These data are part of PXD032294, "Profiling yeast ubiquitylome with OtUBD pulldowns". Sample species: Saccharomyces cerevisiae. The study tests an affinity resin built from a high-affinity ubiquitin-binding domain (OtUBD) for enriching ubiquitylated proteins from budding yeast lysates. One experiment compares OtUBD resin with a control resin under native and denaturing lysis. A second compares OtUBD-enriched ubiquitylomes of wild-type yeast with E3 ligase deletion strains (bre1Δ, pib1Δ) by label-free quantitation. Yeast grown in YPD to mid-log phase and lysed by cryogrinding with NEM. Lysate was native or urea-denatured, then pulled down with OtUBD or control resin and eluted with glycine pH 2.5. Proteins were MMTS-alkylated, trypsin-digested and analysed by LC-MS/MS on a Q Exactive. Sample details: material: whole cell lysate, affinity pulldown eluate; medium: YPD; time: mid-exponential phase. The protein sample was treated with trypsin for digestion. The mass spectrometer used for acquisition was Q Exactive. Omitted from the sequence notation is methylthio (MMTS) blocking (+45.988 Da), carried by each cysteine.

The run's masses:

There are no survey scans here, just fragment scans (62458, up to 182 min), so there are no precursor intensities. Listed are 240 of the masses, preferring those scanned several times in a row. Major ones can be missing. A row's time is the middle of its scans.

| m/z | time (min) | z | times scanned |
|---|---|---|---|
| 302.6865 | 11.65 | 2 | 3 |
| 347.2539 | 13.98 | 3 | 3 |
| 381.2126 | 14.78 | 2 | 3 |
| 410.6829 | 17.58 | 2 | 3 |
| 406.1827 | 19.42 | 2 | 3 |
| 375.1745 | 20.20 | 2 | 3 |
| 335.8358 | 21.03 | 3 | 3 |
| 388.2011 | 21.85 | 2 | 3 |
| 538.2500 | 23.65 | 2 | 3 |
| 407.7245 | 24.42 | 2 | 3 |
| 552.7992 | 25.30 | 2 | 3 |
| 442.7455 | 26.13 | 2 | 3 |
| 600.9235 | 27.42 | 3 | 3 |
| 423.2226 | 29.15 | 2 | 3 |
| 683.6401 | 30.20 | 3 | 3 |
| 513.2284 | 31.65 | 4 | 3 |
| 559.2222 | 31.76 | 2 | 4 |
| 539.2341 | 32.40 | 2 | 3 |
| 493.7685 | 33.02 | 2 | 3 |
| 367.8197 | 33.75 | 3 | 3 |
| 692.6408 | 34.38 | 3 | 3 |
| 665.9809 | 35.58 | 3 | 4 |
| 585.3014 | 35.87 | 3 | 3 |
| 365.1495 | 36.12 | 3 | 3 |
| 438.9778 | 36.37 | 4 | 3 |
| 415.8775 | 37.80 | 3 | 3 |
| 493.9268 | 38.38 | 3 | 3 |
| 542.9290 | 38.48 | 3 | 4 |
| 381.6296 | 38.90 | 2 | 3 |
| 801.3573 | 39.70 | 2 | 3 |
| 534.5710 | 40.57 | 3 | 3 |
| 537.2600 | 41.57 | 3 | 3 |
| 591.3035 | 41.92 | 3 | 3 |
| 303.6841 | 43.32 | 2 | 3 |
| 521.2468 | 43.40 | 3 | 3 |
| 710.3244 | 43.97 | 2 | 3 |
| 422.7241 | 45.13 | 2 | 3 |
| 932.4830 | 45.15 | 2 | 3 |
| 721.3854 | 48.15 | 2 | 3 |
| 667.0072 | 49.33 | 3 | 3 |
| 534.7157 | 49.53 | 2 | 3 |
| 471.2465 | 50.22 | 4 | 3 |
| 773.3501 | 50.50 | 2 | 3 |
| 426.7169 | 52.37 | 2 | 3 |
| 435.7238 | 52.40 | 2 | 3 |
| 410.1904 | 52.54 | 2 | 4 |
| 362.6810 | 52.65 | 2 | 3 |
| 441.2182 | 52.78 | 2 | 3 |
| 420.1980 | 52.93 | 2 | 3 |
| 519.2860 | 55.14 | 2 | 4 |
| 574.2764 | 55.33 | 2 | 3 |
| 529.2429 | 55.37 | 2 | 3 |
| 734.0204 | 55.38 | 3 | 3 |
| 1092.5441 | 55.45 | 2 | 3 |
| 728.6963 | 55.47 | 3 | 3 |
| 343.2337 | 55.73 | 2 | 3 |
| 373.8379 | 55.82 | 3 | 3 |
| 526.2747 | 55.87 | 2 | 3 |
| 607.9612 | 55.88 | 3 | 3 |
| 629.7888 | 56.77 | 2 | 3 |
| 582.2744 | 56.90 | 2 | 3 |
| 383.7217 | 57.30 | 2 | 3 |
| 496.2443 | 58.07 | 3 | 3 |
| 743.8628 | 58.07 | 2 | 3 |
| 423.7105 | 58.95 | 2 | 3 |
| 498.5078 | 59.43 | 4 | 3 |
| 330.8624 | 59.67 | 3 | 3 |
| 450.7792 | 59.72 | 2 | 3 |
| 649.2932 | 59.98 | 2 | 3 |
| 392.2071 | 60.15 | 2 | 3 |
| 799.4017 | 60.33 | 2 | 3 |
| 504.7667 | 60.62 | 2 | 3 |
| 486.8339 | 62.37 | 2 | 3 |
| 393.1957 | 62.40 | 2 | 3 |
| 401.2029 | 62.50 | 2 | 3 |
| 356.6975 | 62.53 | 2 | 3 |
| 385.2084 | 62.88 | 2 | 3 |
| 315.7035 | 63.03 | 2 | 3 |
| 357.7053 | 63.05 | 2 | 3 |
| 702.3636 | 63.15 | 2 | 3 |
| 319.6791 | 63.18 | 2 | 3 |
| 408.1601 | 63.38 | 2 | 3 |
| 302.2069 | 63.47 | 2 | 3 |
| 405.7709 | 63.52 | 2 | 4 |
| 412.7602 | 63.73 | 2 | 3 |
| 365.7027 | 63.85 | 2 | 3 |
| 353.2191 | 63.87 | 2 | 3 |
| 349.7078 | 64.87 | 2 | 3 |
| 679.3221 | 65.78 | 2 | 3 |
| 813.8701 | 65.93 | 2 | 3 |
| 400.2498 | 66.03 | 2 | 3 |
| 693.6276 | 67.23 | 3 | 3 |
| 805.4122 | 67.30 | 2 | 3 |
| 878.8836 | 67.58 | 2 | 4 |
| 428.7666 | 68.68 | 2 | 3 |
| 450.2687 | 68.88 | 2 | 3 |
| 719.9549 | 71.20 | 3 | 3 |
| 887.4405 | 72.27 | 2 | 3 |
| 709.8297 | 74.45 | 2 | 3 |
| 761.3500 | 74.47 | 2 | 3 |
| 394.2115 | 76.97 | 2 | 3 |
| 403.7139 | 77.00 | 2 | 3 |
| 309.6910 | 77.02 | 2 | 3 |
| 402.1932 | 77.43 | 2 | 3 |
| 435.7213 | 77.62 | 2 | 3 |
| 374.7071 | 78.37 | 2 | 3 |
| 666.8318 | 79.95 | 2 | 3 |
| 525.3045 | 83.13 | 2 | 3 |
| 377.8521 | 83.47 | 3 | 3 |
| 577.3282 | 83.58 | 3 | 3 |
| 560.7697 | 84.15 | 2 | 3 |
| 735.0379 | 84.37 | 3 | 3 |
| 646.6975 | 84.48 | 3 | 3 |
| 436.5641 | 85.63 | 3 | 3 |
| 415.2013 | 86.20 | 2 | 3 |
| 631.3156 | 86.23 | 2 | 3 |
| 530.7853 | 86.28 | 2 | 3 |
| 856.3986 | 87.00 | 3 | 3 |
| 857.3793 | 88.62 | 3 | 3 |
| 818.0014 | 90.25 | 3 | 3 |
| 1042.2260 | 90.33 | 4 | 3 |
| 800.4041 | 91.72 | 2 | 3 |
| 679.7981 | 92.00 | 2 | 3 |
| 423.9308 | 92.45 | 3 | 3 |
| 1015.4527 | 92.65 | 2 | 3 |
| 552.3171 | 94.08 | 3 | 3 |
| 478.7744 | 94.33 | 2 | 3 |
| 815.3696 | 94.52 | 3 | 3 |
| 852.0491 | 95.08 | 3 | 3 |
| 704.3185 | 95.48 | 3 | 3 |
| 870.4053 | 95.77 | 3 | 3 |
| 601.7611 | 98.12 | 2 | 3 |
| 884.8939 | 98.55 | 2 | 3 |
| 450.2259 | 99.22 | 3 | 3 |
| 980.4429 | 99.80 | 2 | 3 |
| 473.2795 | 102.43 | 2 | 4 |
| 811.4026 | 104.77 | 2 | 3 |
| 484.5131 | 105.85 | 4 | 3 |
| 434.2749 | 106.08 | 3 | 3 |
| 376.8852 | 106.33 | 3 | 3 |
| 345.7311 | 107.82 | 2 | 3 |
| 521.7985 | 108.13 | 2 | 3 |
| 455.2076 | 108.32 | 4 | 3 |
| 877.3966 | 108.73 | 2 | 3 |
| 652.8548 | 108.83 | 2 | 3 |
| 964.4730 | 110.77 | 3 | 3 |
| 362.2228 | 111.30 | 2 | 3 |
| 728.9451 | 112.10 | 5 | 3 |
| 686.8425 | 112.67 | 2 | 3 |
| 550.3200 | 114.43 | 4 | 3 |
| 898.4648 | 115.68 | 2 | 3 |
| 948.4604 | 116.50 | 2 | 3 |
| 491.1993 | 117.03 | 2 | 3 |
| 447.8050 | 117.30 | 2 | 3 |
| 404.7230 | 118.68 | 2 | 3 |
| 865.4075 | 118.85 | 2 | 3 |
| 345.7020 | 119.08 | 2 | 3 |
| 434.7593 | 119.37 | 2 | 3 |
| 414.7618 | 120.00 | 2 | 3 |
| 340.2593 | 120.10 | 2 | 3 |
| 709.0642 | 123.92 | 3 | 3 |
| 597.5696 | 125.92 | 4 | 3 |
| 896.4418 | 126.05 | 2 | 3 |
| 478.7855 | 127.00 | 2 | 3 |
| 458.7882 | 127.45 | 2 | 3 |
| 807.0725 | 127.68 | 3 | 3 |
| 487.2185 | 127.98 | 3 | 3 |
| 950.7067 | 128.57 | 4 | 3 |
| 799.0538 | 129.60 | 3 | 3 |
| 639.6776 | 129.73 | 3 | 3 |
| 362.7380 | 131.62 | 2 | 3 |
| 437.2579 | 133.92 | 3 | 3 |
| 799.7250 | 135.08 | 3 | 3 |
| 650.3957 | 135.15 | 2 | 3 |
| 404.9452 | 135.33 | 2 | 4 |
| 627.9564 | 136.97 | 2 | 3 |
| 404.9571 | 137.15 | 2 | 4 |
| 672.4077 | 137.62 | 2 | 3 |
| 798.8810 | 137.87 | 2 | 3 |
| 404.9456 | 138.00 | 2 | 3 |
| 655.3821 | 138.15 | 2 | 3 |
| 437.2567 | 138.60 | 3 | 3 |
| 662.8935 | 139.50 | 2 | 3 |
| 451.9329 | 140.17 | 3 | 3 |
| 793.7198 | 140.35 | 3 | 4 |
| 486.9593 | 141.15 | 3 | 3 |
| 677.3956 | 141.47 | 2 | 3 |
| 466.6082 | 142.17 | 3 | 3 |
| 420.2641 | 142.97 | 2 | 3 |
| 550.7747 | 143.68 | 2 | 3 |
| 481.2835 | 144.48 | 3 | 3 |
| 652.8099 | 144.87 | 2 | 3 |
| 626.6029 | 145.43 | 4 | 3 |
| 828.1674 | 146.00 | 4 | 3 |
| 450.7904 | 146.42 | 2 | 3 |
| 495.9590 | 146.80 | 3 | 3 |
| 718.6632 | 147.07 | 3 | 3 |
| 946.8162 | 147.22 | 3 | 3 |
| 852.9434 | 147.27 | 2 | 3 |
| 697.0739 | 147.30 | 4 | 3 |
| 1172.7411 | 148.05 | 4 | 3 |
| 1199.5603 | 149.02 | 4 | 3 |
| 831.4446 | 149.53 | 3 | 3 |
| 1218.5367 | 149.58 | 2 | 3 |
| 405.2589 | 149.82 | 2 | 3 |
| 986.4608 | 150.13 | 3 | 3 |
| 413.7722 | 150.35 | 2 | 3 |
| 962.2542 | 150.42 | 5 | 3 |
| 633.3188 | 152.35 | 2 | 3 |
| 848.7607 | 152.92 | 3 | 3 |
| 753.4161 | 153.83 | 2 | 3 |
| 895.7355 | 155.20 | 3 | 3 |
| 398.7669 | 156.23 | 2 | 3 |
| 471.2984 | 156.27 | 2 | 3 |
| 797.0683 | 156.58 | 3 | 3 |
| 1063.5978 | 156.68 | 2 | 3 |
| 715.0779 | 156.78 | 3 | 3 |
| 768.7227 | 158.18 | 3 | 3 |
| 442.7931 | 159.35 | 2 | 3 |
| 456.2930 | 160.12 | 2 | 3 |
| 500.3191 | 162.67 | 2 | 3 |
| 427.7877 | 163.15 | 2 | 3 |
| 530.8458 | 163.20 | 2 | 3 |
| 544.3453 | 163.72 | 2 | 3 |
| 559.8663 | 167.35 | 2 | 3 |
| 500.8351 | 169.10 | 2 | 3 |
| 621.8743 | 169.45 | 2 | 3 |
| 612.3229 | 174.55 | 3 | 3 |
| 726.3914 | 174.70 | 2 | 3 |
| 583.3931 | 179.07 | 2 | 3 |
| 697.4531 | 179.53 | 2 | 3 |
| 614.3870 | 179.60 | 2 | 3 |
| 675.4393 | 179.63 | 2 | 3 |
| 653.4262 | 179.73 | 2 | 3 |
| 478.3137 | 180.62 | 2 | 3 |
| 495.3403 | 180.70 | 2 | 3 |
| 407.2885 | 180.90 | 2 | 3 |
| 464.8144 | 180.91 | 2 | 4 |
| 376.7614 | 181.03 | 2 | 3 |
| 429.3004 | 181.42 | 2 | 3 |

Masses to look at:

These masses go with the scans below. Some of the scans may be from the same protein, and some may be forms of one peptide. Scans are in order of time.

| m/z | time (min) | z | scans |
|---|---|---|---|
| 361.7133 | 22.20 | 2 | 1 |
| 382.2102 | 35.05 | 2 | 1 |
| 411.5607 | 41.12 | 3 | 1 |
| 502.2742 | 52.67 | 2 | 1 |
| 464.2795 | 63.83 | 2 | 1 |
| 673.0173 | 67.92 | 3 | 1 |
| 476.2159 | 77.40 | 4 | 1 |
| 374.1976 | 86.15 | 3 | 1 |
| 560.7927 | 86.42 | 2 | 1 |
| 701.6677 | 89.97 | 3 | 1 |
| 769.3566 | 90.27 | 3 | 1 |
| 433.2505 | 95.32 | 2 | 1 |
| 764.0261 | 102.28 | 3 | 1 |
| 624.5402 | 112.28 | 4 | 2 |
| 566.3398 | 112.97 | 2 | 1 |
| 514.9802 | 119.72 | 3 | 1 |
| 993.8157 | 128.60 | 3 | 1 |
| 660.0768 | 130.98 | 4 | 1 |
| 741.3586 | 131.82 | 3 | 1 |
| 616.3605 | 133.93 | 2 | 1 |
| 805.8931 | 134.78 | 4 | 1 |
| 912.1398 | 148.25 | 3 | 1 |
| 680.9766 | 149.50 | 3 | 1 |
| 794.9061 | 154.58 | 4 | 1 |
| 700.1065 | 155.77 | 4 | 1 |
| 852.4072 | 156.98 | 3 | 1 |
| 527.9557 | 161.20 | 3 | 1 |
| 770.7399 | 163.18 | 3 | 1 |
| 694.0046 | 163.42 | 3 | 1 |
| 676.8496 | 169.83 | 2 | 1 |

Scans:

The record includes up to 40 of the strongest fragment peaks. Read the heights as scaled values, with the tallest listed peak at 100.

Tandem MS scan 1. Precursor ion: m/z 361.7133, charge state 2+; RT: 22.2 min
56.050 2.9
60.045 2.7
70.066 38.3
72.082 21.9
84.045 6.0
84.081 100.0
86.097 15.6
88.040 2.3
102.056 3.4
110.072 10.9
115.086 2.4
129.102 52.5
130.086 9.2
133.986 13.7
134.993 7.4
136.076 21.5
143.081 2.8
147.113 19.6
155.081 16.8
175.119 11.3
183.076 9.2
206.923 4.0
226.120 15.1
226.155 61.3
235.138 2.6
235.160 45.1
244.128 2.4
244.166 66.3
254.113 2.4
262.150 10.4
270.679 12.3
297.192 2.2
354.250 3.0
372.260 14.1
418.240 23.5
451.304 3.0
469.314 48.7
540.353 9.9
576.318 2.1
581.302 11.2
Call: (-17.03)-QAAPKPK
Confidence: 99%
Runners-up: none in contention
Protein: Eukaryotic peptide chain release factor GTP-binding subunit (SUP35, P05453)
Identified fragments: immonium P (70.066) | a1 (84.045) | immonium K-NH3 (84.081) | AA-CO internal (115.086) | y1-H2O (129.102) | y1-NH3 (130.086) | AA internal (143.081) | y1 (147.113) | a2 (155.081) | b2 (183.076) | a3 (226.120) | y2-H2O (226.155) | y4^2 (235.160) | y2 (244.166) | b3 (254.113) | y5^2 (270.679) | APK internal (297.192) | y3-H2O (354.250) | y3 (372.260) | y4-H2O (451.304) | y4 (469.314) | y5 (540.353) | b6 (576.318)

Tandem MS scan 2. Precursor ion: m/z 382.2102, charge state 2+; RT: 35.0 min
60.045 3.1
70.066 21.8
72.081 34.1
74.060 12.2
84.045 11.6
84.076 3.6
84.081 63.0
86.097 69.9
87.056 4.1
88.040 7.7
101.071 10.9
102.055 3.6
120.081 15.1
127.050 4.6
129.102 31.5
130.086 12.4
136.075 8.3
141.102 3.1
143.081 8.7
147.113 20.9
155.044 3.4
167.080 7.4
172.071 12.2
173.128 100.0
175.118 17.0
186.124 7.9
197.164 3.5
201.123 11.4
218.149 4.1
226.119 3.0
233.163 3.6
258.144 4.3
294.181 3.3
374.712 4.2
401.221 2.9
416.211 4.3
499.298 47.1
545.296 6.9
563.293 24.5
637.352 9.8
Call: TVGALM(+15.99)R
Confidence: 85%
Runners-up: none in contention
Protein: CTP-dependent diacylglycerol kinase 1 (DGK1, Q12382)
Identified fragments: immonium V (72.081) | a1 (74.060) | immonium L/I (86.097) | a2 (173.128) | y1 (175.118) | b2 (201.123) | b3 (258.144) | y5-CH4SO (499.298) | y5 (563.293)

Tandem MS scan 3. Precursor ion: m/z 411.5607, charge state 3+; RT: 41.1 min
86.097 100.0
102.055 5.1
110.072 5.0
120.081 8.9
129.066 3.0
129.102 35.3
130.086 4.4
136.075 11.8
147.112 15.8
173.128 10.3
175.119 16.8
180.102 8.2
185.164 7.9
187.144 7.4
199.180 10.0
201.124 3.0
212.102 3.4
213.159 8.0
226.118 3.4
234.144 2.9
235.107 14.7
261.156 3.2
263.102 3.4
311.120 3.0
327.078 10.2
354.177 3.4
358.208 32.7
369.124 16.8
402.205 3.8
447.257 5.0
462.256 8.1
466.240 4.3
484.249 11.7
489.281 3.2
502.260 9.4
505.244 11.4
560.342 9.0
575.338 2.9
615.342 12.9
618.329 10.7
Call: KGQSTLLM(+15.99)PNK
Confidence: 99%
Runners-up: none in contention
Protein: Eukaryotic peptide chain release factor GTP-binding subunit (SUP35, P05453)
Identified fragments: immonium L/I (86.097) | y1-H2O (129.102) | y1-NH3 (130.086) | y1 (147.112) | PN internal (212.102) | y2 (261.156) | y3 (358.208) | b5-H2O (484.249) | b5 (502.260) | y4 (505.244) | b6 (615.342) | y5 (618.329)

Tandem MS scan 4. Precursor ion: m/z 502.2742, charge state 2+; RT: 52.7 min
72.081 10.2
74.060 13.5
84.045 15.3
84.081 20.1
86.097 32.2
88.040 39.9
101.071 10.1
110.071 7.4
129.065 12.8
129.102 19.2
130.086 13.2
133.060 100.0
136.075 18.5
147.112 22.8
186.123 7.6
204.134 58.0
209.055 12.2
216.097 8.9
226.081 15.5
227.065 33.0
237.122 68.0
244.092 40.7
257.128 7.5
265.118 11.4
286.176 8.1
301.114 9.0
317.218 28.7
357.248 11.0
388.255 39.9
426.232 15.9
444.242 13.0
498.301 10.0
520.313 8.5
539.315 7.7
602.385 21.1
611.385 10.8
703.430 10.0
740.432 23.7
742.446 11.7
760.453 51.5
Call: DQGTTIAIGK
Confidence: 99%
Runners-up: none in contention
Protein: Eukaryotic peptide chain release factor GTP-binding subunit (SUP35, P05453)
Identified fragments: immonium T (74.060) | immonium Q-NH3 (84.045) | immonium K-NH3 (84.081) | immonium L/I (86.097) | a1 (88.040) | immonium Q (101.071) | y1-H2O (129.102) | y1-NH3 (130.086) | y1 (147.112) | y2-H2O (186.123) | y2 (204.134) | a2 (216.097) | b2-H2O (226.081) | b2-NH3 (227.065) | b2 (244.092) | TIA internal (286.176) | b3 (301.114) | y3 (317.218) | y4 (388.255) | y6 (602.385) | y7 (703.430) | y8-H2O (742.446) | y8 (760.453)

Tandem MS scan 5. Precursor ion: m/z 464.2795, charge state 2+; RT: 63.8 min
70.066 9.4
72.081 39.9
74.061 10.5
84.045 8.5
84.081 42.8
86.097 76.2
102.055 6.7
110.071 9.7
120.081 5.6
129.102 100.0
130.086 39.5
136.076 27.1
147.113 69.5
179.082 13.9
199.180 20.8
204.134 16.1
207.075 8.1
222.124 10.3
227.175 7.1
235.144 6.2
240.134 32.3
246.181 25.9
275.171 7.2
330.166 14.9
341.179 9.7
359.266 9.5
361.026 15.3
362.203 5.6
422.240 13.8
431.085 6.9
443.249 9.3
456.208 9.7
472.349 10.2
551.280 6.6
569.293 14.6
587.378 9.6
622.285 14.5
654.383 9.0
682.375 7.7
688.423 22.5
Call: (-17.03)-QKTDLLVK
Confidence: 99%
Runners-up: none in contention
Protein: Mitofusin FZO1 (FZO1, P38297)
Identified fragments: immonium V (72.081) | immonium T (74.061) | a1 (84.045) | immonium K-NH3 (84.081) | immonium L/I (86.097) | y1-H2O (129.102) | y1-NH3 (130.086) | y1 (147.113) | LL-CO internal (199.180) | b2-H2O (222.124) | LL internal (227.175) | b2 (240.134) | y2 (246.181) | TDL internal (330.166) | b3 (341.179) | y3 (359.266) | TDLL internal (443.249) | b4 (456.208) | y4 (472.349) | b5-H2O (551.280) | b5 (569.293) | y5 (587.378) | a6 (654.383) | b6 (682.375) | y6 (688.423)

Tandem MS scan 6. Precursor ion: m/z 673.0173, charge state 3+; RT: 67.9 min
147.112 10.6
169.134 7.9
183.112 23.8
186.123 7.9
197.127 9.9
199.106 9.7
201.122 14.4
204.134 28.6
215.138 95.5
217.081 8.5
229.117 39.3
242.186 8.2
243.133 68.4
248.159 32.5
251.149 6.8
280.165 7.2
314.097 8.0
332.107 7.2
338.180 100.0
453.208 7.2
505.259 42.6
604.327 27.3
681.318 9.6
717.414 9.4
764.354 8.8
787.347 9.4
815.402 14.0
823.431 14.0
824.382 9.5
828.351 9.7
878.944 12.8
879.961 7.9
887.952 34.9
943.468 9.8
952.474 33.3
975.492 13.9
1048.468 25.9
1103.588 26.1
Call: IEEGDELKKEEIVGAETK
Confidence: 99%
Runners-up: none in contention
Protein: Eisosome protein 1 (EIS1, Q05050)
Identified fragments: y1 (147.112) | a2 (215.138) | LK internal (242.186) | b2 (243.133) | y2 (248.159) | y5 (505.259) | y6 (604.327) | y7 (717.414) | y15^2 (823.431) | y16-H2O^2 (878.944) | y16^2 (887.952) | y17-H2O^2 (943.468) | y17^2 (952.474) | y9 (975.492) | y10 (1103.588)

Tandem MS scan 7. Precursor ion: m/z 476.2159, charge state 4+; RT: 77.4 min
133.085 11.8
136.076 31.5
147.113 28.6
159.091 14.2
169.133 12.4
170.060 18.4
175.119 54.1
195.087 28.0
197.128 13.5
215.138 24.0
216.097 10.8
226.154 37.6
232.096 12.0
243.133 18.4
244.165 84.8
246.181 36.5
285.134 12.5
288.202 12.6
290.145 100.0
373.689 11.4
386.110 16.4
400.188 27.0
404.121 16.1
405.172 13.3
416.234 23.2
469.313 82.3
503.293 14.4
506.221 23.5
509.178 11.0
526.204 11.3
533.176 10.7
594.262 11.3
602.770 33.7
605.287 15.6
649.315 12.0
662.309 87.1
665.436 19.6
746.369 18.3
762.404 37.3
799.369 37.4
Call: NEGHFLGSNFHGVTDDR
Confidence: 90%
Runners-up: none in contention
Protein: Mitofusin FZO1 (FZO1, P38297)
Identified fragments: y1 (175.119) | a2 (216.097) | y2 (290.145) | y7^2 (400.188) | y3 (405.172) | y4 (506.221) | y11-NH3^2 (594.262) | y11^2 (602.770) | y5 (605.287) | y6 (662.309) | y7 (799.369)

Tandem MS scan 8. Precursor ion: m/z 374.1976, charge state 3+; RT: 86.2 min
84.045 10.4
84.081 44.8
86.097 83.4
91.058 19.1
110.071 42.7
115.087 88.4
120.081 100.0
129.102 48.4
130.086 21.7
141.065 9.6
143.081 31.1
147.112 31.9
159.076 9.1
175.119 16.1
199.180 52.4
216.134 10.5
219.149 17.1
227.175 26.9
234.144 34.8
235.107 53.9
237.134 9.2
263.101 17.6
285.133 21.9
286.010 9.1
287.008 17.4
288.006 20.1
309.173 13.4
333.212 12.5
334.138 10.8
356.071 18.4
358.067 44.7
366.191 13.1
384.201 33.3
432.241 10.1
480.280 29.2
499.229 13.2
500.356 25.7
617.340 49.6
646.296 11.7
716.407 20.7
Call: AADFVHFVSK
Confidence: 99%
Runners-up: none in contention
Protein: Mitofusin FZO1 (FZO1, P38297)
Identified fragments: immonium K-NH3 (84.081) | immonium H (110.071) | a2 (115.087) | immonium F (120.081) | y1-H2O (129.102) | y1-NH3 (130.086) | b2 (143.081) | y1 (147.112) | y2-H2O (216.134) | y2 (234.144) | DF-CO internal (235.107) | VH internal (237.134) | DF internal (263.101) | HF internal (285.133) | y5^2 (309.173) | y3 (333.212) | ADF internal (334.138) | FVH internal (384.201) | y7^2 (432.241) | y4 (480.280) | DFVH internal (499.229) | y5 (617.340) | y6 (716.407)

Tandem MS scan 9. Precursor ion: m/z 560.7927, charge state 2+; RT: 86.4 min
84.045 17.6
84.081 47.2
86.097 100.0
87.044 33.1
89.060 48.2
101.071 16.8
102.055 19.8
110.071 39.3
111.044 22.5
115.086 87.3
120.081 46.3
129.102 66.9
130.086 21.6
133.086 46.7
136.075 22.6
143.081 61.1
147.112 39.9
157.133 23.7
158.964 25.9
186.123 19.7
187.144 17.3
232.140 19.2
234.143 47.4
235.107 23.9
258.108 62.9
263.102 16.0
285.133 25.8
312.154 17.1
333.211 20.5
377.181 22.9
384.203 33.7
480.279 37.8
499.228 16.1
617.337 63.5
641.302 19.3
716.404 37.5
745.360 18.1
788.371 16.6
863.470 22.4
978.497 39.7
Same neutral mass as scan 8, at another charge and at about the same time. The peaks in common include that scan's b2, y1, y2, y3, y4, y5 and y6.
Call: AADFVHFVSK
Confidence: 99%
Runners-up: none in contention
Protein: Mitofusin FZO1 (FZO1, P38297)
Identified fragments: immonium K-NH3 (84.081) | immonium H (110.071) | a2 (115.086) | immonium F (120.081) | y1-H2O (129.102) | y1-NH3 (130.086) | b2 (143.081) | y1 (147.112) | y2 (234.143) | DF-CO internal (235.107) | b3 (258.108) | DF internal (263.102) | HF internal (285.133) | y3 (333.211) | FVH internal (384.203) | y4 (480.279) | DFVH internal (499.228) | y5 (617.337) | b6 (641.302) | y6 (716.404) | b7 (788.371) | y7 (863.470) | y8 (978.497)

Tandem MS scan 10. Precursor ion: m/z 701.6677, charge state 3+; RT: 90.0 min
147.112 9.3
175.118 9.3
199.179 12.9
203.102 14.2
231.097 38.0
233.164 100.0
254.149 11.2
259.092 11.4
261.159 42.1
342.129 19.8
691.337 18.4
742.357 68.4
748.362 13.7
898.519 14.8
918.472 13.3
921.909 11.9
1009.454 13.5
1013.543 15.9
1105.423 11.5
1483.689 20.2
Call: LFTEEPEDEDDIVRGPNK
Confidence: 90%
Runners-up: none in contention
Protein: Probable serine/threonine-protein kinase RTK1 (RTK1, Q12100)
Identified fragments: y1 (147.112) | TE-CO internal (203.102) | TE internal (231.097) | a2 (233.164) | EE internal (259.092) | b2 (261.159) | PED internal (342.129) | y13^2 (742.357) | y8 (898.519) | b16^2 (921.909) | y9 (1013.543) | y13 (1483.689)

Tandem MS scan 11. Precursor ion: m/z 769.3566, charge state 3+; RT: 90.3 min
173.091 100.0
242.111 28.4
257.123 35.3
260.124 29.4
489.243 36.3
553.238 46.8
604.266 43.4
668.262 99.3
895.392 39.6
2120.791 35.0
Call: TASIETLHESNLDNLDM(+15.99)GSSR
Confidence: 90%
Runners-up: none in contention
Protein: Uncharacterized protein YBR071W (YBR071W, P38243)
Identified fragments: b2 (173.091) | b3-H2O (242.111) | b3 (260.124) | y5-CH4SO (489.243) | y5 (553.238) | y6-CH4SO (604.266) | y6 (668.262) | y8 (895.392)

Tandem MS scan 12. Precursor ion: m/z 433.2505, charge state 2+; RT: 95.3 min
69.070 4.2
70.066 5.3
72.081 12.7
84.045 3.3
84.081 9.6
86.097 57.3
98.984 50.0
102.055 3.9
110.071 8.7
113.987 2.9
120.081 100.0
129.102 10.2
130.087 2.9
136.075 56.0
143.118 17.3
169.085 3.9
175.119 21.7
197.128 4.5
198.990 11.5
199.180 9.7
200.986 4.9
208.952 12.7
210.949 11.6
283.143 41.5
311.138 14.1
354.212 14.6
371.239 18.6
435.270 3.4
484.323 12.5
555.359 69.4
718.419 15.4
Call: FYALPVR
Confidence: 99%
Runners-up: none in contention
Protein: Pro-apoptotic serine protease NMA111 (NMA111, P53920)
Identified fragments: immonium P (70.066) | immonium V (72.081) | immonium L/I (86.097) | immonium F (120.081) | immonium Y (136.075) | y1 (175.119) | PV internal (197.128) | a2 (283.143) | b2 (311.138) | y3-NH3 (354.212) | y3 (371.239) | y4 (484.323) | y5 (555.359) | y6 (718.419)

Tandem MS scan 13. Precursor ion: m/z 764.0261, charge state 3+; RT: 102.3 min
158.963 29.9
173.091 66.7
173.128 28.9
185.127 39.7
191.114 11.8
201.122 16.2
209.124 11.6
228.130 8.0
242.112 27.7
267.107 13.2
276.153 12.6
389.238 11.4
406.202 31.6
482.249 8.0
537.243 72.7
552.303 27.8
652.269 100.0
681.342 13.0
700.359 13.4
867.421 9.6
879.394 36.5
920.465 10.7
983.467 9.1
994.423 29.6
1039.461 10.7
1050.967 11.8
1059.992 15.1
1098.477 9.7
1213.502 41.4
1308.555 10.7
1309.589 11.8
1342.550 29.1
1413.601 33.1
Relative to scan 11, the neutral mass is about 15.99 Da lighter. Shared peaks include that scan's b2. Moved by the same mass: scan 11's y5 to 537.243, y6 to 652.269, y8 to 879.394.
Call: TASIETLHESNLDNLDMGSSR
Confidence: 90%
Runners-up: none in contention
Protein: Uncharacterized protein YBR071W (YBR071W, P38243)
Identified fragments: b2 (173.091) | SI-CO internal (173.128) | SI internal (201.122) | b3-H2O (242.112) | HE internal (267.107) | y4 (406.202) | y5 (537.243) | y6 (652.269) | y8 (879.394) | y9 (994.423) | y19-NH3^2 (1050.967)
Probable second peptide in the scan: LAEDDDWEYIEK (2+), giving b2 (185.127) | y2 (276.153) | y3 (389.238) | y4 (552.303) | y5 (681.342) | y6 (867.421)

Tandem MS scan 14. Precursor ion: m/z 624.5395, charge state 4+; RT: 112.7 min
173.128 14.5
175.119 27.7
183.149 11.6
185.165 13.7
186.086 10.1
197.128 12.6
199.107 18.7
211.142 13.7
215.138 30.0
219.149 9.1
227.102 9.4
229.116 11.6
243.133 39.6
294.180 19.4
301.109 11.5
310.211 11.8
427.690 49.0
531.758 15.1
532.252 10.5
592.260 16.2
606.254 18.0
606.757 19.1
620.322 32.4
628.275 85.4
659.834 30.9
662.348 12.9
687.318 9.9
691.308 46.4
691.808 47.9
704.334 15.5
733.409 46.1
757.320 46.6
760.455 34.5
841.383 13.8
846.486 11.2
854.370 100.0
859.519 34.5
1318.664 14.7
Call: VFEHLAHNNCIGIFPEGGSHDR
Confidence: 90%
Runners-up: none in contention
Protein: Glycerol-3-phosphate O-acyltransferase 1 (SCT1, P32784)
Identified fragments: y1 (175.119) | PE-CO internal (199.107) | a2 (219.149) | PE internal (227.102) | y8^2 (427.690) | b9^2 (531.758) | b10^2 (606.254) | b10^2 isotope (606.757) | y6 (628.275) | b12^2 (691.308) | b12^2 isotope (691.808) | y7 (757.320) | y8 (854.370)

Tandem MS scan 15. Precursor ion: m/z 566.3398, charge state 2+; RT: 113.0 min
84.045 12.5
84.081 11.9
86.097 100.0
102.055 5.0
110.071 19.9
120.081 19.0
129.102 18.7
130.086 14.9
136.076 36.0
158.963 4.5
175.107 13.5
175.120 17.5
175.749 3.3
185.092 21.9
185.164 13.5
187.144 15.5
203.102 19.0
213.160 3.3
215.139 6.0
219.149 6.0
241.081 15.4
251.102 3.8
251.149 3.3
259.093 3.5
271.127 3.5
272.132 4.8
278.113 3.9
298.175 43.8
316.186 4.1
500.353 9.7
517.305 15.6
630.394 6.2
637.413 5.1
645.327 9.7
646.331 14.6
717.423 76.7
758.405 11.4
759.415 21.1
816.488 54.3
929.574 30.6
Call: TTLVSLTQLR
Confidence: 99%
Runners-up: none in contention
Protein: DNA-directed RNA polymerase III subunit RPC3 (RPC82, P32349)
Identified fragments: immonium Q-NH3 (84.045) | immonium L/I (86.097) | a2 (175.107) | y1 (175.120) | b2-H2O (185.092) | LV-CO internal (185.164) | TL-CO internal (187.144) | b2 (203.102) | LV internal (213.160) | TL internal (215.139) | b3-H2O (298.175) | b3 (316.186) | y4 (517.305) | y5 (630.394) | y6 (717.423) | y7 (816.488) | y8 (929.574)

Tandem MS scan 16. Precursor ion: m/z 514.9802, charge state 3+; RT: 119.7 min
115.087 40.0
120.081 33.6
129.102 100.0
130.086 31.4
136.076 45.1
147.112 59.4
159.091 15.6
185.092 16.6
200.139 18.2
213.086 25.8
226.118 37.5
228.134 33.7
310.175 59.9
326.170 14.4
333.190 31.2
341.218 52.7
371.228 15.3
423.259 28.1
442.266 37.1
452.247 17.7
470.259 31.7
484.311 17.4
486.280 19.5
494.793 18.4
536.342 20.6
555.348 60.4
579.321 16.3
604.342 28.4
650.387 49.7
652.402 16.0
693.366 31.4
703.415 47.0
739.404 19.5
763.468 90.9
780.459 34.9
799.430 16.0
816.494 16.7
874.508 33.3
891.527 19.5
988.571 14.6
Call: LKELAPQINLLYK
Confidence: 99%
Runners-up: none in contention
Protein: Translocation protein SEC66 (SEC66, P33754)
Identified fragments: y1-H2O (129.102) | y1-NH3 (130.086) | immonium Y (136.076) | y1 (147.112) | IN-CO internal (200.139) | PQ internal (226.118) | IN internal (228.134) | y2 (310.175) | INL internal (341.218) | b3 (371.228) | y3 (423.259) | KELA internal (442.266) | b4 (484.311) | y8-NH3^2 (486.280) | y8^2 (494.793) | y4 (536.342) | b5 (555.348) | y5 (650.387) | b6 (652.402) | y6 (763.468) | b7 (780.459) | y7-NH3 (874.508) | y7 (891.527) | y8 (988.571)

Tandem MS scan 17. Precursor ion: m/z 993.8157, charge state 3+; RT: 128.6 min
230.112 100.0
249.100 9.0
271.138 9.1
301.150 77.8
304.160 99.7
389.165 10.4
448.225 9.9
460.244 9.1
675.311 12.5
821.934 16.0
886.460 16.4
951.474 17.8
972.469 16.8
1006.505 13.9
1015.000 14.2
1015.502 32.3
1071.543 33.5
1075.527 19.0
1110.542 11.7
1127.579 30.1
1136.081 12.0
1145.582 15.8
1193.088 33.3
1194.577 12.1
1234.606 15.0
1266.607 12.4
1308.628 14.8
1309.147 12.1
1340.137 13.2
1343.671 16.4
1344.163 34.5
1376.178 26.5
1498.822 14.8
Call: TQAFM(+15.99)DQLQEENNIRPIFIAANDER
Confidence: 90%
Runners-up: none in contention
Protein: Mitofusin FZO1 (FZO1, P38297)
Identified fragments: b2 (230.112) | b3 (301.150) | y2 (304.160) | y6 (675.311) | y14^2 (821.934) | y15^2 (886.460) | y17^2 (1015.000) | y17^2 isotope (1015.502) | y18^2 (1071.543) | y10-H2O (1127.579) | y10 (1145.582) | y20^2 (1193.088) | y21-CH4SO^2 (1234.606) | y21^2 (1266.607) | y22^2 (1340.137)

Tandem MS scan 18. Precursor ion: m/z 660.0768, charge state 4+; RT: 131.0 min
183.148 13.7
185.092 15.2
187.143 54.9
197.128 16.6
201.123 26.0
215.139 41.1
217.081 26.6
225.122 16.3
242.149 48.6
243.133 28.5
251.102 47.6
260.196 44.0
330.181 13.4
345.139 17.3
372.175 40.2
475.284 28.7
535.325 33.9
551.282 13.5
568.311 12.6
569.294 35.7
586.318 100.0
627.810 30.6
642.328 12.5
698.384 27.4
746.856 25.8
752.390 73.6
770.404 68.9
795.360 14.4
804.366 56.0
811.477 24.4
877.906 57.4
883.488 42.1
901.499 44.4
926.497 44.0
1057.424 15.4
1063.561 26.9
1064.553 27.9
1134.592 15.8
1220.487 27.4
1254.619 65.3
Call: KISEQPSIFDENDAHDLYFQIK
Confidence: 99%
Runners-up: none in contention
Protein: Translocation protein SEC66 (SEC66, P33754)
Identified fragments: PS internal (185.092) | IS internal (201.123) | SE internal (217.081) | QI internal (242.149) | y2 (260.196) | SEQ internal (345.139) | y4 (535.325) | b5-H2O (568.311) | b5-NH3 (569.294) | b5 (586.318) | y5 (698.384) | y12^2 (746.856) | b7-H2O (752.390) | b7 (770.404) | y13-H2O^2 (795.360) | y13^2 (804.366) | y6 (811.477) | y14^2 (877.906) | b8 (883.488) | y7 (926.497) | y8 (1063.561) | y9 (1134.592)

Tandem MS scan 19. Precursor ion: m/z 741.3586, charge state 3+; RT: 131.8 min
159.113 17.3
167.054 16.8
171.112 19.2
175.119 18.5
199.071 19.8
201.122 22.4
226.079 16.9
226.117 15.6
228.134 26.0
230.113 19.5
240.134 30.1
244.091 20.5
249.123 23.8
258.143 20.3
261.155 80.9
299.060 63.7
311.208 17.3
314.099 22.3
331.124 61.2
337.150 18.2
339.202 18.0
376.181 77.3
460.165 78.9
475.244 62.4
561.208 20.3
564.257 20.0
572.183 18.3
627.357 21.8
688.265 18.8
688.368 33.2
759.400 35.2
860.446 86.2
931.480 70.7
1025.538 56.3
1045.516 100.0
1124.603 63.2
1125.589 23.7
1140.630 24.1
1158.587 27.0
Call: (+42.01)-SSNEEVFTQINATANVVDNK
Confidence: 99%
Runners-up: none in contention
Protein: ER membrane protein complex subunit 6 (EMC6, Q12431)
Identified fragments: b2-H2O (199.071) | NE-H2O internal (226.079) | IN internal (228.134) | TQ internal (230.113) | NE internal (244.091) | FT internal (249.123) | y2 (261.155) | b3-NH3 (314.099) | b3 (331.124) | y3 (376.181) | b4 (460.165) | y4 (475.244) | b5-NH3 (572.183) | b6 (688.265) | y6 (688.368) | y7 (759.400) | y8 (860.446) | y9 (931.480) | y10 (1045.516)

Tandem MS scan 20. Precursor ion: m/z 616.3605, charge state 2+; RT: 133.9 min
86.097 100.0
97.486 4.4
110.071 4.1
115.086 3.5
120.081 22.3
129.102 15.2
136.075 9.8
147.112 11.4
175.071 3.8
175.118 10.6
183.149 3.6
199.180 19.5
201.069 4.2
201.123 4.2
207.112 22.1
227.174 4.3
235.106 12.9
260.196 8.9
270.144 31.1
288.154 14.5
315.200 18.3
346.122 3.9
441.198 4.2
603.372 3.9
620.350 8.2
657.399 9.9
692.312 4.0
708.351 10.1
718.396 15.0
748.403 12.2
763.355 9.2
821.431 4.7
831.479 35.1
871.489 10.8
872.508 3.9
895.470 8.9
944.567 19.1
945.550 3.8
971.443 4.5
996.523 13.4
Call: SSLLLDETLLK
Confidence: 99%
Runners-up: none in contention
Protein: Uncharacterized protein YBR071W (YBR071W, P38243)
Identified fragments: immonium L/I (86.097) | y1-H2O (129.102) | y1 (147.112) | b2 (175.071) | LL-CO internal (199.180) | SL internal (201.123) | LL internal (227.174) | y2 (260.196) | b3-H2O (270.144) | b3 (288.154) | DET internal (346.122) | y5 (603.372) | y6 (718.396) | y7 (831.479) | y8 (944.567)
Probable second peptide in the scan: SFTFQNFALR (2+), giving y1 (175.118) | b2 (235.106) | y5 (620.350) | y6 (748.403) | y7 (895.470) | y8 (996.523)

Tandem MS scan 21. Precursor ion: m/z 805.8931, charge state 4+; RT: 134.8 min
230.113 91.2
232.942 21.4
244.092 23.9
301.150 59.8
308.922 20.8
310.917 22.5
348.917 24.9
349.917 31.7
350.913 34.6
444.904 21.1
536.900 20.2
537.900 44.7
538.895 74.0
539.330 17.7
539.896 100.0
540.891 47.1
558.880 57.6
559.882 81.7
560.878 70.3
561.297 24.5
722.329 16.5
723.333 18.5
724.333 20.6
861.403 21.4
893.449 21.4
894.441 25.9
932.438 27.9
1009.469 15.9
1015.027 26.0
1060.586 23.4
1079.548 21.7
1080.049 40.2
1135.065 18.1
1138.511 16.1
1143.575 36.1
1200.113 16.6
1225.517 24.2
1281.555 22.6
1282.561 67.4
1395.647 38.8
Call: TQAFMDQLQEENNIRPIFIAANDEREK
Confidence: 90%
Runners-up: none in contention
Protein: Mitofusin FZO1 (FZO1, P38297)
Identified fragments: b2 (230.113) | b3 (301.150) | y4 (561.297) | y7 (861.403) | y8 (932.438) | y17^2 (1015.027) | y18^2 (1079.548) | y18^2 isotope (1080.049) | y19-NH3^2 (1135.065) | y19^2 (1143.575) | y20^2 (1200.113)

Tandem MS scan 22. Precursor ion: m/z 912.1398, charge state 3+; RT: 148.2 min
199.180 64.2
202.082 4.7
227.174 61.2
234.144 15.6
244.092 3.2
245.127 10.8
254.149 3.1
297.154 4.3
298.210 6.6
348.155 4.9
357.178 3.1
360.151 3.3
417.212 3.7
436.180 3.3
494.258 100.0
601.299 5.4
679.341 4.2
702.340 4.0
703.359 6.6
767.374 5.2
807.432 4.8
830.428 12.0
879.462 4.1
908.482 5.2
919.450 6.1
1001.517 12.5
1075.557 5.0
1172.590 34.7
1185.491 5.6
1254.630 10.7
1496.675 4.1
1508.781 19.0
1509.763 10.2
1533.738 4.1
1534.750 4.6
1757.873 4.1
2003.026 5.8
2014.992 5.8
Call: ILASSNFPFLNETKPGVYYVPYSK
Confidence: 90%
Runners-up: none in contention
Protein: DNA-directed RNA polymerase III subunit RPC3 (RPC82, P32349)
Identified fragments: a2 (199.180) | SN internal (202.082) | b2 (227.174) | y2 (234.144) | NE internal (244.092) | FP internal (245.127) | PGV internal (254.149) | b3 (298.210) | PYS internal (348.155) | LNE internal (357.178) | ASSN internal (360.151) | PGVY internal (417.212) | SSNF internal (436.180) | y4 (494.258) | PFLNE internal (601.299) | PGVYYV internal (679.341) | PFLNET internal (702.340) | b8 (830.428) | y15^2 (879.462) | b17^2 (908.482) | y7 (919.450) | y17^2 (1001.517) | y9 (1075.557) | y10 (1172.590) | y22^2 (1254.630)

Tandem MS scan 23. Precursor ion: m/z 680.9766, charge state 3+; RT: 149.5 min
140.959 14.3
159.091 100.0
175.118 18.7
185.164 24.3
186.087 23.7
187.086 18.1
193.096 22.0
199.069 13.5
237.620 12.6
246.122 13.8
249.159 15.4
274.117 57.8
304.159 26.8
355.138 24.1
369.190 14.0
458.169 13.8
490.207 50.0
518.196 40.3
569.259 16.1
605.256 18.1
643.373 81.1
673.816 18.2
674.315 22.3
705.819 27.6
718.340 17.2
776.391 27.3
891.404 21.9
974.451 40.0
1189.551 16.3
Call: (-17.03)-QGWYLSWVM(+15.99)DTNKEER
Confidence: 99%
Runners-up: none in contention
Protein: Eukaryotic peptide chain release factor GTP-binding subunit (SUP35, P05453)
Identified fragments: immonium W (159.091) | y1 (175.118) | y2 (304.159) | b3 (355.138) | a4 (490.207) | b4 (518.196) | y9^2 (569.259) | y11-CH4SO^2 (673.816) | y11-CH4SO^2 isotope (674.315) | y11^2 (705.819) | y6 (776.391) | y7 (891.404) | y8-CH4SO (974.451)

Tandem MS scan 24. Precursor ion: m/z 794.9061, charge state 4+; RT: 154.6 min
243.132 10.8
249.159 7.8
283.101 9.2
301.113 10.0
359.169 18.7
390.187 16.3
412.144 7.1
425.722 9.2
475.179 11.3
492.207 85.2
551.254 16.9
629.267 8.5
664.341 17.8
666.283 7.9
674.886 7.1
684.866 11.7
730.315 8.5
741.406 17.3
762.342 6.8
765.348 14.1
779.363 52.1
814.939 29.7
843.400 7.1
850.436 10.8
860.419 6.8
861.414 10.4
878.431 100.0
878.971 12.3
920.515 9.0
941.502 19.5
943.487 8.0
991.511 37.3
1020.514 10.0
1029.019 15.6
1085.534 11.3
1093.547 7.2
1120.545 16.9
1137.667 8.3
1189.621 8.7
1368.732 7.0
Call: none found

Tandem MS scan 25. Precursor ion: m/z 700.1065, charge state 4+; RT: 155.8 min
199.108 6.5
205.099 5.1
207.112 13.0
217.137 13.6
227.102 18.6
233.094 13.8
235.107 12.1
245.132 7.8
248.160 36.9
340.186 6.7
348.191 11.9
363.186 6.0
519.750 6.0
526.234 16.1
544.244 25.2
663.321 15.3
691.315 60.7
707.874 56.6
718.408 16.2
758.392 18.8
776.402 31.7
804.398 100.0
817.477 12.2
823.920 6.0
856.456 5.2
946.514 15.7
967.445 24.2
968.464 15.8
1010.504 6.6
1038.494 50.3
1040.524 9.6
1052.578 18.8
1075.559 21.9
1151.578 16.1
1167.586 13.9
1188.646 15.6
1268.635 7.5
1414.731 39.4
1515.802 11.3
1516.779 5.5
Call: RGDQSFLYALMTPELEEVNLKDTK
Confidence: 99%
Runners-up: none in contention
Protein: Uncharacterized oxidoreductase YNL181W (PBR1, P53878)
Identified fragments: TP internal (199.108) | MT-CO internal (205.099) | SF-CO internal (207.112) | LM-CO internal (217.137) | PE internal (227.102) | MT internal (233.094) | SF internal (235.107) | LM internal (245.132) | y2 (248.160) | PEL internal (340.186) | SFL internal (348.191) | y3 (363.186) | b9^2 (519.750) | b5-H2O (526.234) | b5 (544.244) | a6 (663.321) | b6 (691.315) | y12^2 (707.874) | y6 (718.408) | y13^2 (758.392) | a7 (776.402) | b7 (804.398) | y7 (817.477) | y14^2 (823.920) | y8 (946.514) | b8 (967.445) | a9 (1010.504) | b9 (1038.494) | y9 (1075.559) | b10 (1151.578) | y10 (1188.646) | y12 (1414.731) | y13 (1515.802)

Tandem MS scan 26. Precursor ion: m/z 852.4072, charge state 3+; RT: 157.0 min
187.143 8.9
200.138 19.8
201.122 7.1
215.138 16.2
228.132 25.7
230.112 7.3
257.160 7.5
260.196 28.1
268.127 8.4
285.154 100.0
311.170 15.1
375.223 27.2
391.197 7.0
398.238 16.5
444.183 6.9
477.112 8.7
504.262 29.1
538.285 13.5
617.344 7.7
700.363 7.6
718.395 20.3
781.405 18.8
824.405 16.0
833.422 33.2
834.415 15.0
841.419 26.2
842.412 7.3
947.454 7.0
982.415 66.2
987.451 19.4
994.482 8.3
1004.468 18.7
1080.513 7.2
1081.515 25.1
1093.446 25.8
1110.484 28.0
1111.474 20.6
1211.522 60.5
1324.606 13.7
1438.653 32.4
Call: NGLLSNNQYINLTQCDTLEDLK
Confidence: 99%
Runners-up: none in contention
Protein: V-type proton ATPase subunit d (VMA6, P32366)
Identified fragments: LT-CO internal (187.143) | IN-CO internal (200.138) | LS internal (201.122) | LT internal (215.138) | IN internal (228.132) | TQ internal (230.112) | a3 (257.160) | y2 (260.196) | b3-NH3 (268.127) | b3 (285.154) | y3 (375.223) | YIN internal (391.197) | b4 (398.238) | SNNQ internal (444.183) | y4 (504.262) | y5 (617.344) | y6 (718.395) | y7 (833.422) | b8 (841.419) | y8 (982.415) | b9-NH3 (987.451) | b9 (1004.468) | y9-NH3 (1093.446) | y9 (1110.484) | y10 (1211.522) | y11 (1324.606) | y12 (1438.653)

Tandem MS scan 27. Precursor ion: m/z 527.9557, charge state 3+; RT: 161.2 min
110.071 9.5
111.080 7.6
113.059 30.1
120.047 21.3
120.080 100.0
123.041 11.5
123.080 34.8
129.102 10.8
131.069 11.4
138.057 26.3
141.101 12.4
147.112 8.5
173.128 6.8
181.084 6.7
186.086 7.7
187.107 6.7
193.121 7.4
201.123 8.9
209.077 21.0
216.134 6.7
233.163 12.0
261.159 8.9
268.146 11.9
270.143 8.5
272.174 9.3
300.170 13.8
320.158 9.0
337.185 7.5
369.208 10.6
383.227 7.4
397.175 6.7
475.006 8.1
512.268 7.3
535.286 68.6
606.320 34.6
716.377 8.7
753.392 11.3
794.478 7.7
Call: VSLSITDLFAPTW(+3.99)K
Confidence: 90%
Runners-up: none in contention
Protein: Mitofusin FZO1 (FZO1, P38297)
Identified fragments: immonium F (120.080) | y1-H2O (129.102) | y1 (147.112) | SL-CO internal (173.128) | b2 (187.107) | SL internal (201.123) | LF-CO internal (233.163) | LF internal (261.159) | y4^2 (268.146) | APT internal (270.143) | y2-NH3 (320.158) | y2 (337.185) | b4-H2O (369.208) | y4 (535.286) | y5 (606.320) | b7 (716.377) | y6 (753.392)

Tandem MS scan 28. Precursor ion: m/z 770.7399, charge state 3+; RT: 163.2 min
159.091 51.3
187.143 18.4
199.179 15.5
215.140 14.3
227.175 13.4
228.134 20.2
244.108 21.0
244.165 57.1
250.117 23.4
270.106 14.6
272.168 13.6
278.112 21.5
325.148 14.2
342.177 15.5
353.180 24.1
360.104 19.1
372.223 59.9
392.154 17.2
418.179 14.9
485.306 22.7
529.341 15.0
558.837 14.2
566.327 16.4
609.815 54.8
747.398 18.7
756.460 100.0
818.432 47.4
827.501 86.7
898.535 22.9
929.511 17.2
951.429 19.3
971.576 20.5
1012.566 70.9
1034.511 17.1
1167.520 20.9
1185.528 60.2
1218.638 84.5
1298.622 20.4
Call: GWVNEHIDSFINAAGTLLGAPK
Confidence: 90%
Runners-up: none in contention
Protein: Phospholipid:diacylglycerol acyltransferase (LRO1, P40345)
Identified fragments: immonium W (159.091) | TL-CO internal (187.143) | LL-CO internal (199.179) | TL internal (215.140) | LL internal (227.175) | IN internal (228.134) | b2 (244.108) | y2 (244.165) | y4 (372.223) | y5 (485.306) | y8 (756.460) | y9 (827.501) | y10 (898.535) | b8 (951.429) | y11 (1012.566) | b10-H2O (1167.520) | b10 (1185.528) | b11 (1298.622)

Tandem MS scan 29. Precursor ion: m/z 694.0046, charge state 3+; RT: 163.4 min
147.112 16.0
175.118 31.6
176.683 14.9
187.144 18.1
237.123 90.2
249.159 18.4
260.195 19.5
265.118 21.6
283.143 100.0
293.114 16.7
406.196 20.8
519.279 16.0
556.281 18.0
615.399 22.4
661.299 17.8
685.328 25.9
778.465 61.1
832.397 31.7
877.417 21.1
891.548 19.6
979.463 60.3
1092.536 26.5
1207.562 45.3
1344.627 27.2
Call: FYQSPLHDIFFESFFR
Confidence: 99%
Runners-up: none in contention
Protein: ER membrane protein complex subunit 6 (EMC6, Q12431)
Identified fragments: y1 (175.118) | a2 (283.143) | y4 (556.281) | y5 (685.328) | y6 (832.397) | y7 (979.463) | y8 (1092.536) | y9 (1207.562) | y10 (1344.627)

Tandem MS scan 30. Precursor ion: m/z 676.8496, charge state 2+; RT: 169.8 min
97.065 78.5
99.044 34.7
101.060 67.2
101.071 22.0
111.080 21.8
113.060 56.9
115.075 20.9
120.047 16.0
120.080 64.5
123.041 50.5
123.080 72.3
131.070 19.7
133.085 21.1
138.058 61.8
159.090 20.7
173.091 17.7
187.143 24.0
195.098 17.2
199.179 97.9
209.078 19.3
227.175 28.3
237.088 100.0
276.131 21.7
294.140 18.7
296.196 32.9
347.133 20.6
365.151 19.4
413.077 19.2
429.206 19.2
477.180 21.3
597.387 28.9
Call: LLSLWEVFQM(+15.99)A
Confidence: 90%
Runners-up: none in contention
Protein: DNA-directed RNA polymerase III subunit RPC3 (RPC82, P32349)
Identified fragments: immonium Q (101.071) | immonium F (120.080) | immonium W (159.090) | y2-CH4SO (173.091) | a2 (199.179) | b2 (227.175) | y2 (237.088) | b3-H2O (296.196) | y3 (365.151)

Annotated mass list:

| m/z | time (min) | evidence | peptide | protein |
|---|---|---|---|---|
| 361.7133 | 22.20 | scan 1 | (-17.03)-QAAPKPK | SUP35 |
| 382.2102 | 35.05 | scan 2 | TVGALM(+15.99)R | DGK1 |
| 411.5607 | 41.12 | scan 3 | KGQSTLLM(+15.99)PNK | SUP35 |
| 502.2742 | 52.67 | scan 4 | DQGTTIAIGK | SUP35 |
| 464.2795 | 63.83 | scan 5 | (-17.03)-QKTDLLVK | FZO1 |
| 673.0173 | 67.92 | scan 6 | IEEGDELKKEEIVGAETK | EIS1 |
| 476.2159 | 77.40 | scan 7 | NEGHFLGSNFHGVTDDR | FZO1 |
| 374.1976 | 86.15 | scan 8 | AADFVHFVSK | FZO1 |
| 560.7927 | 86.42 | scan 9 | AADFVHFVSK | FZO1 |
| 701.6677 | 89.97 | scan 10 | LFTEEPEDEDDIVRGPNK | RTK1 |
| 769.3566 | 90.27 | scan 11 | TASIETLHESNLDNLDM(+15.99)GSSR | YBR071W |
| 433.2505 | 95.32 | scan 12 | FYALPVR | NMA111 |
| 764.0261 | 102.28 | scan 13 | TASIETLHESNLDNLDMGSSR | YBR071W |
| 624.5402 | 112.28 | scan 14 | VFEHLAHNNCIGIFPEGGSHDR | SCT1 |
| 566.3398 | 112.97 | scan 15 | TTLVSLTQLR | RPC82 |
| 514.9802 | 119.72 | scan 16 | LKELAPQINLLYK | SEC66 |
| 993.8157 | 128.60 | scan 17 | TQAFM(+15.99)DQLQEENNIRPIFIAANDER | FZO1 |
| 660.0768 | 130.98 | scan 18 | KISEQPSIFDENDAHDLYFQIK | SEC66 |
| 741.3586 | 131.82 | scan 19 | (+42.01)-SSNEEVFTQINATANVVDNK | EMC6 |
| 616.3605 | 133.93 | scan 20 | SSLLLDETLLK | YBR071W |
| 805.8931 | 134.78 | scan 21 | TQAFMDQLQEENNIRPIFIAANDEREK | FZO1 |
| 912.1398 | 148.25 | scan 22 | ILASSNFPFLNETKPGVYYVPYSK | RPC82 |
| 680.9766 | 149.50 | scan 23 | (-17.03)-QGWYLSWVM(+15.99)DTNKEER | SUP35 |
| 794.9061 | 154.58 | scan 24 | unknown | - |
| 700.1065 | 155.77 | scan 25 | RGDQSFLYALMTPELEEVNLKDTK | PBR1 |
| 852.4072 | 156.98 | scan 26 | NGLLSNNQYINLTQCDTLEDLK | VMA6 |
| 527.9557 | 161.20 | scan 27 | VSLSITDLFAPTW(+3.99)K | FZO1 |
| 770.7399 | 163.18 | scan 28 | GWVNEHIDSFINAAGTLLGAPK | LRO1 |
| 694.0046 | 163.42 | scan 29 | FYQSPLHDIFFESFFR | EMC6 |
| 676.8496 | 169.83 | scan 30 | LLSLWEVFQM(+15.99)A | RPC82 |

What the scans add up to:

- Scans 1, 3, 4 and 23: 4 peptides of Eukaryotic peptide chain release factor GTP-binding subunit (SUP35, P05453). These scans cover residues 135-141, 305-320, 516-526 and 670-679 of its 685 residues.
- Scans 5, 7, 8, 9, 17, 21 and 27: 6 peptides of Mitofusin FZO1 (FZO1, P38297). These scans cover residues 38-54, 106-132, 400-409, 589-596 and 635-648 of its 855 residues.
- Scans 11, 13 and 20: 2 peptides of Uncharacterized protein YBR071W (YBR071W, P38243). These scans cover residues 75-85 and 184-204 of its 211 residues.
- Scans 15, 22 and 30: 3 peptides of DNA-directed RNA polymerase III subunit RPC3 (RPC82, P32349). These scans cover residues 93-102, 459-482 and 644-654 of its 654 residues.
- Scans 16 and 18: 2 peptides of Translocation protein SEC66 (SEC66, P33754). These scans cover residues 58-79 and 110-122 of its 206 residues.
- Scans 19 and 29: 2 peptides of ER membrane protein complex subunit 6 (EMC6, Q12431). These scans cover residues 2-21 and 76-91 of its 108 residues.